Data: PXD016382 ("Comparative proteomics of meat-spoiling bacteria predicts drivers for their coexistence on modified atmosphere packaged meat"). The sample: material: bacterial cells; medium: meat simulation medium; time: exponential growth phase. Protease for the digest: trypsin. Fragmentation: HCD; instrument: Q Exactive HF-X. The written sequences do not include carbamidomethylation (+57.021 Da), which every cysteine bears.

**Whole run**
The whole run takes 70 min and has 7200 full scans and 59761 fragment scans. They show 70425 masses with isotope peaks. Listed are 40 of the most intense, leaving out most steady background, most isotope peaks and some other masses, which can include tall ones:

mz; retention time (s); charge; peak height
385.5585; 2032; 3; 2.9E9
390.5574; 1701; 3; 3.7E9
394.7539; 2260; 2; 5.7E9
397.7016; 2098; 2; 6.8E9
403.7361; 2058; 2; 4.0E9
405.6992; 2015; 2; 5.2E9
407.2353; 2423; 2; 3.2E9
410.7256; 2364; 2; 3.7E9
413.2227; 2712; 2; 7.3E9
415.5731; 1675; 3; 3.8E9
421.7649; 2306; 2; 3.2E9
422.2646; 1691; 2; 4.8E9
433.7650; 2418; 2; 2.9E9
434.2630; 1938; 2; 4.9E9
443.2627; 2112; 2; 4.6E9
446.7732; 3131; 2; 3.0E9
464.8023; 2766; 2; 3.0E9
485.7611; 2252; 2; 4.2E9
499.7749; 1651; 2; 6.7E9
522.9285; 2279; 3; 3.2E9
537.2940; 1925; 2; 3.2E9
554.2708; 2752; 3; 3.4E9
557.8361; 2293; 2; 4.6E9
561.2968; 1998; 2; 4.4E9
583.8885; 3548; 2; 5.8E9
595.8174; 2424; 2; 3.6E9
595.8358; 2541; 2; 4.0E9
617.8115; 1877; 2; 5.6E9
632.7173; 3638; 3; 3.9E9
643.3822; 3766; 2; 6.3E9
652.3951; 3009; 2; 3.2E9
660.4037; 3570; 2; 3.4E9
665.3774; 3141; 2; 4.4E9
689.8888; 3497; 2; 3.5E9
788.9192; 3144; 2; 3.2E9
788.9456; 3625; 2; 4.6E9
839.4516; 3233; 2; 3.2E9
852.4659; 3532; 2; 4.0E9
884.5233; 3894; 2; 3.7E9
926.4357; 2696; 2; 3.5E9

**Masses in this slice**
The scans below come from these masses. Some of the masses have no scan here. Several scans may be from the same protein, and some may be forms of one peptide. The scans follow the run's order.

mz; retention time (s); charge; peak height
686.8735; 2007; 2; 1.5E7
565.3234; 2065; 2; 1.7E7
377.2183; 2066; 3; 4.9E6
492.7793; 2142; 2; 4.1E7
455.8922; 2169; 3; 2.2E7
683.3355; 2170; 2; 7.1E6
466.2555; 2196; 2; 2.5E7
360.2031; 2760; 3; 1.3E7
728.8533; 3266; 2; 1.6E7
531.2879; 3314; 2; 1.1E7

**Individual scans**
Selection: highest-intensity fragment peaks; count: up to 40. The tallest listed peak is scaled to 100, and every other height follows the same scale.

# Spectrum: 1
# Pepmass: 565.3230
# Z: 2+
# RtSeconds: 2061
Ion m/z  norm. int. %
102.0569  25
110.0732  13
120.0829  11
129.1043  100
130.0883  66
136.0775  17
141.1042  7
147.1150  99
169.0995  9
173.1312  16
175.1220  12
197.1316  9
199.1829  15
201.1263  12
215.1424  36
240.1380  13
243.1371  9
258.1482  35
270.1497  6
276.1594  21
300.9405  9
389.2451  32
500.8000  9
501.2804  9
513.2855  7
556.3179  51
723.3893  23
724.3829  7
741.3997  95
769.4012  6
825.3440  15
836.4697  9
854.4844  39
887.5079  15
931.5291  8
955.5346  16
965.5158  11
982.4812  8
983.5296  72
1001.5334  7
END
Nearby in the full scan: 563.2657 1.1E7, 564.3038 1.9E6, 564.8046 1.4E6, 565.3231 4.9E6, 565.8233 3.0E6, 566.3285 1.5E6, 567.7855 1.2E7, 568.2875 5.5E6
Peak identities: 147.12 y(1) +K; 276.16 y(2) +E; 389.25 y(3) +L; 887.51 y(7); 500.80 y(8)^2+ +I; 243.14 b(2) +EI; 513.29 b(4) +NR; 741.40 b(6) +LD; 854.48 b(7) +L; 983.53 b(8) +E; 129.10 y(1)-H2O; 130.09 y(1)-NH3; 258.15 y(2)-H2O; 723.39 b(6)-H2O; 836.47 b(7)-H2O; 965.52 b(8)-H2O; 102.06 a(1); 215.14 a(2); 955.53 a(8); 556.32 precursor-H2O^2+
Putative IDs:
1. EINRLDLEK (near certain)
Protein: Thymidylate kinase (tmk, A0A1D2KF56)

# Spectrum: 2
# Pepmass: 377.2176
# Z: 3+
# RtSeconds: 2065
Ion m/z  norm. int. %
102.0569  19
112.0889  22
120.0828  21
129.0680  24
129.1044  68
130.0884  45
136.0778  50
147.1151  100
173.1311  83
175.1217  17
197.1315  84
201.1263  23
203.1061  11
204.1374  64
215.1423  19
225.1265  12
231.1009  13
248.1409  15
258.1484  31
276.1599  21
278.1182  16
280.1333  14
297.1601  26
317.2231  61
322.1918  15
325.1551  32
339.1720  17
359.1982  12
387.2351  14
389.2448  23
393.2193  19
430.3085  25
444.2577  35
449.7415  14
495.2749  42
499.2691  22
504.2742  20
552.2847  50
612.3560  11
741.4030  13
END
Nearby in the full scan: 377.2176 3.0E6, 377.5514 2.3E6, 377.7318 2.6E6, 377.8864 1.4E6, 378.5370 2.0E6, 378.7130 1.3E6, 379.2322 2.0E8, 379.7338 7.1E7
Same neutral mass as scan 1, at another charge and at about the same time. The peaks in common include scan 1's b(6), y(1), y(2) and y(3).
Peak identities: 147.12 y(1) +K; 276.16 y(2) +E; 389.24 y(3) +L; 504.27 y(4) +D; 387.24 y(6)^2+ +RL; 444.26 y(7)^2+ +N; 741.40 b(6); 129.10 y(1)-H2O; 130.09 y(1)-NH3; 258.15 y(2)-H2O; 225.13 b(2)-H2O; 339.17 b(3)-H2O; 495.27 b(4)-H2O; 248.14 b(4)-H2O^2+; 102.06 a(1); 215.14 a(2); 499.27 NRLD internal; 112.09 Imm-R-NH3
Putative IDs:
1. EINRLDLEK (near certain)
Protein: Thymidylate kinase (tmk, A0A1D2KF56)

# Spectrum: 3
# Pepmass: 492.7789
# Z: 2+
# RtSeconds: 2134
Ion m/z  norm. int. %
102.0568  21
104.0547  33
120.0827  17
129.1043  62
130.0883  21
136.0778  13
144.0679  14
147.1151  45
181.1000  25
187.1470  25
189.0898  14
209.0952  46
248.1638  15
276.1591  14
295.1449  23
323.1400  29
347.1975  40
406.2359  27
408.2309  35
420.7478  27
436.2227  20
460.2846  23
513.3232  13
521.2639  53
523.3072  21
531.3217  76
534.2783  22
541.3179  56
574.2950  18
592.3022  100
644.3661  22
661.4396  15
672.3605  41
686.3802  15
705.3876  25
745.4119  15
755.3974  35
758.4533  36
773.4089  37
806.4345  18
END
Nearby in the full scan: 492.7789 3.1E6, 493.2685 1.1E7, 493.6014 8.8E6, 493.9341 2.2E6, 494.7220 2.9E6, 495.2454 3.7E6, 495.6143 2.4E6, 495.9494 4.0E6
Peak identities: 147.12 y(1) +K; 276.16 y(2) +E; 347.20 y(3) +A; 460.28 y(4) +I; 531.32 y(5) +A; 758.45 y(8) +GGI; 129.10 y(1)-H2O; 130.09 y(1)-NH3; 209.10 b(2)-H2O; 323.14 b(4)-H2O; 436.22 b(5)-H2O; 102.06 a(1)
Putative IDs:
1. EPGGIAIAEK (near certain)
Protein: Thymidylate kinase (tmk, A0A1D2KF56)

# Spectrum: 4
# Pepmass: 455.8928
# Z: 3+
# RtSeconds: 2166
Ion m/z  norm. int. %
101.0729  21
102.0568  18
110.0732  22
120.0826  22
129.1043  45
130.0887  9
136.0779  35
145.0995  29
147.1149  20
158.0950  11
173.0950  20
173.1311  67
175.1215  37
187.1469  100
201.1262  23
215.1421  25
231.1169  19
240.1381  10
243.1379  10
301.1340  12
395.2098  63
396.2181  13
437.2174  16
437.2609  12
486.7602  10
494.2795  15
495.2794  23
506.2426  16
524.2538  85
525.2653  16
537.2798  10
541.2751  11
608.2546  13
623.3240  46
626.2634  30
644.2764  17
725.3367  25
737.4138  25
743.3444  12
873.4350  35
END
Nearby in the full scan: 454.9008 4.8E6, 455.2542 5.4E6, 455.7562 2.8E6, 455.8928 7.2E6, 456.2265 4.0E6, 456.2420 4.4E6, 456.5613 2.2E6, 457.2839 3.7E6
Peak identities: 175.12 y(1) +R; 395.21 y(3) +GY; 524.25 y(4) +E; 623.32 y(5) +V; 644.28 b(5); 743.34 b(6) +V; 158.10 y(1)-NH3; 506.24 y(4)-H2O; 626.26 b(5)-H2O; 725.34 b(6)-H2O; 102.06 a(1); 173.13 TV-CO internal; 201.13 TV internal; 110.07 Imm-H; 120.08 Imm-F; 136.08 Imm-Y
Putative IDs:
1. EFHETVVEGYR (near certain)
Protein: Thymidylate kinase (tmk, A0A1D2KF56)

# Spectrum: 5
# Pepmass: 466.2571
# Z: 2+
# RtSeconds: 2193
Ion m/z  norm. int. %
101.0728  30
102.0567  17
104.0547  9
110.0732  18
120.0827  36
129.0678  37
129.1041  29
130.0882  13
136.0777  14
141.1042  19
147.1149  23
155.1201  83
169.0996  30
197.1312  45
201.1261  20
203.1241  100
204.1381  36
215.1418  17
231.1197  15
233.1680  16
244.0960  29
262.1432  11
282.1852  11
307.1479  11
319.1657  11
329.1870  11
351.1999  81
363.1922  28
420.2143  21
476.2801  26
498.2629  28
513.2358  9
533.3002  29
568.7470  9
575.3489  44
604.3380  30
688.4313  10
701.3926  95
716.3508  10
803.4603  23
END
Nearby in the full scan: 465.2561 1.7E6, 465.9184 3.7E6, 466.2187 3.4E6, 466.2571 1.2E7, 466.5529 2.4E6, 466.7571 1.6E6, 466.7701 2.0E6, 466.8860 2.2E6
Peak identities: 147.11 y(1) +K; 204.14 y(2) +G; 319.17 y(3) +D; 420.21 y(4) +T; 533.30 y(5) +L; 604.34 y(6) +A; 701.39 y(7) +P; 351.20 y(7)^2+; 231.12 b(2) +VM; 129.10 y(1)-H2O; 130.09 y(1)-NH3; 203.12 a(2); 141.10 PA-CO internal; 169.10 PA internal; 197.13 LT-H2O internal; 215.14 LT internal; 282.19 PAL internal; 498.26 PALTD internal; 104.05 Imm-M
Putative IDs:
1. VMPALTDGK (near certain)
Protein: Thymidylate kinase (tmk, A0A1D2KF56)

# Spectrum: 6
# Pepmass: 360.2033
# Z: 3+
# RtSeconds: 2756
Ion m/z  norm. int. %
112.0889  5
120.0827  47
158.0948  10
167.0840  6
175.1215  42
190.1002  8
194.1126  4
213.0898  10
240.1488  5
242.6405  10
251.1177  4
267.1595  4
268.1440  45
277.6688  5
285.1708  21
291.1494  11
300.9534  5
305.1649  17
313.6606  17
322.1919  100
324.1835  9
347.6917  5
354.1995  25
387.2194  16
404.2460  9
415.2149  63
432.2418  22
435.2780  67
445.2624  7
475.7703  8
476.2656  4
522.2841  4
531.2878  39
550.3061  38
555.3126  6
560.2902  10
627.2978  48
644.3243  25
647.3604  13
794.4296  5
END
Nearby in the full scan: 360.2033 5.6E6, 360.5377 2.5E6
Peak identities: 175.12 y(1) +R; 322.19 y(2) +F; 435.28 y(3) +I; 550.31 y(4) +D; 647.36 y(5) +P; 324.18 y(5)^2+; 794.43 y(6) +F; 475.77 y(7)^2+ +R; 285.17 b(2) +QR; 432.24 b(3) +F; 644.32 b(5) +PD; 158.09 y(1)-NH3; 305.16 y(2)-NH3; 267.16 b(2)-H2O; 268.14 b(2)-NH3; 415.21 b(3)-NH3; 627.30 b(5)-NH3; 313.66 b(5)-H2O^2+; 404.25 a(3); 354.20 precursor-H2O^3+; 213.09 PD internal; 112.09 Imm-R-NH3; 120.08 Imm-F
Putative IDs:
1. QRFPDIFR (near certain)
Protein: Thymidylate kinase (tmk, A0A1D2KF56)

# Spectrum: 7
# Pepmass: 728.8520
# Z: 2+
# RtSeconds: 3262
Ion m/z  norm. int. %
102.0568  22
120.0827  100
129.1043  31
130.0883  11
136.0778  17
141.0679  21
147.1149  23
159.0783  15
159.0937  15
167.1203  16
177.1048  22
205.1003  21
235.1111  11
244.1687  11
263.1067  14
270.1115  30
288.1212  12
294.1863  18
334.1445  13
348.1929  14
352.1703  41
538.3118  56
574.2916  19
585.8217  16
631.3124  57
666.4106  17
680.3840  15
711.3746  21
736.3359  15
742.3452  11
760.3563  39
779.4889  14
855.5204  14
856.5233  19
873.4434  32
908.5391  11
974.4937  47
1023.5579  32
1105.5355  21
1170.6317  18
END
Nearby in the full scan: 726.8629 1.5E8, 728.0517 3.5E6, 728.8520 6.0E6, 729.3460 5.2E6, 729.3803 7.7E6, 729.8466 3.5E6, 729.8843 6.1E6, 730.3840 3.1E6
Peak identities: 147.11 y(1) +K; 348.19 y(4) +GSG; 574.29 y(6) +PE; 631.31 y(7) +G; 760.36 y(8) +E; 873.44 y(9) +L; 974.49 y(10) +T; 1105.54 y(11) +M; 205.10 b(2) +GF; 352.17 b(3) +F; 129.10 y(1)-H2O; 130.09 y(1)-NH3; 742.35 y(8)-H2O; 177.10 a(2); 102.06 Imm-E; 120.08 Imm-F
Putative IDs:
1. GFFMTLEGPEGSGK (near certain)
Protein: Thymidylate kinase (tmk, A0A1D2KF56)
Likely interfering peptide: GTEFDELKPFFK (2+), giving 159.08 b(2); 288.12 b(3); 294.19 y(2); 538.31 y(4); 666.41 y(5); 779.49 y(6); 908.54 y(7); 1170.63 y(9)

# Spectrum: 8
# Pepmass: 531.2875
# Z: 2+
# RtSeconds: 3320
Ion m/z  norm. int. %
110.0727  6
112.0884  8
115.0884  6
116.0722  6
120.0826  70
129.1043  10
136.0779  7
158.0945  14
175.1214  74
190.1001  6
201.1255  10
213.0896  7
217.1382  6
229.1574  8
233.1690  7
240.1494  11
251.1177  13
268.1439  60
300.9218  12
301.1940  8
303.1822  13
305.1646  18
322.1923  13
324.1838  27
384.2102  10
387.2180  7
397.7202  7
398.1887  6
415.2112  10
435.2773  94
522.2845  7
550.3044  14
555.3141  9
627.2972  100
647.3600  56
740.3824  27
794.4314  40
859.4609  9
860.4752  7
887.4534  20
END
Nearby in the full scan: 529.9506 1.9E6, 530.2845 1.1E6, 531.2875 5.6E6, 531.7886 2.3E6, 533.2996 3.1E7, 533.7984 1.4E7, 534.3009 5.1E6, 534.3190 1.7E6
Compared with scan 6, this peptide measures about 17.03 Da lighter. The peaks in common include scan 6's y(1), y(2), y(3), y(4), y(5), y(5)^2+ and y(6). Shifted by that mass: scan 6's b(2) to 268.14, b(3) to 415.21, b(5) to 627.30.
Peak identities: 175.12 y(1) +R; 322.19 y(2) +F; 435.28 y(3) +I; 550.30 y(4) +D; 647.36 y(5) +P; 324.18 y(5)^2+; 794.43 y(6) +F; 397.72 y(6)^2+; 268.14 b(2) +(pyro)-QR; 415.21 b(3) +F; 627.30 b(5) +PD; 740.38 b(6) +I; 887.45 b(7) +F; 158.09 y(1)-NH3; 305.16 y(2)-NH3; 251.12 b(2)-NH3; 398.19 b(3)-NH3; 240.15 a(2); 387.22 a(3); 859.46 a(7); 522.28 precursor-H2O^2+; 213.09 PD internal; 112.09 Imm-R-NH3; 120.08 Imm-F
Putative IDs:
1. (pyro)-QRFPDIFR (near certain)
Protein: Thymidylate kinase (tmk, A0A1D2KF56)

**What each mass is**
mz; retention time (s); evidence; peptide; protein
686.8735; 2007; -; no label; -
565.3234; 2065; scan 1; EINRLDLEK; tmk
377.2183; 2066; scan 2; EINRLDLEK; tmk
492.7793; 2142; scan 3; EPGGIAIAEK; tmk
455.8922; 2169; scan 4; EFHETVVEGYR; tmk
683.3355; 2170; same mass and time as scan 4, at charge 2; EFHETVVEGYR; tmk
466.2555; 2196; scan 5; VMPALTDGK; tmk
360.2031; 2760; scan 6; QRFPDIFR; tmk
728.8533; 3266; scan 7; GFFMTLEGPEGSGK; tmk
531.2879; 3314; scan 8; (pyro)-QRFPDIFR; tmk

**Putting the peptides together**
- Scans 1, 2, 3, 4, 5, 6, 7 and 8: 6 peptides of Thymidylate kinase (tmk, A0A1D2KF56). These scans cover residues 4-17, 41-50, 84-92, 155-163, 165-175 and 207-214 of its 220 residues.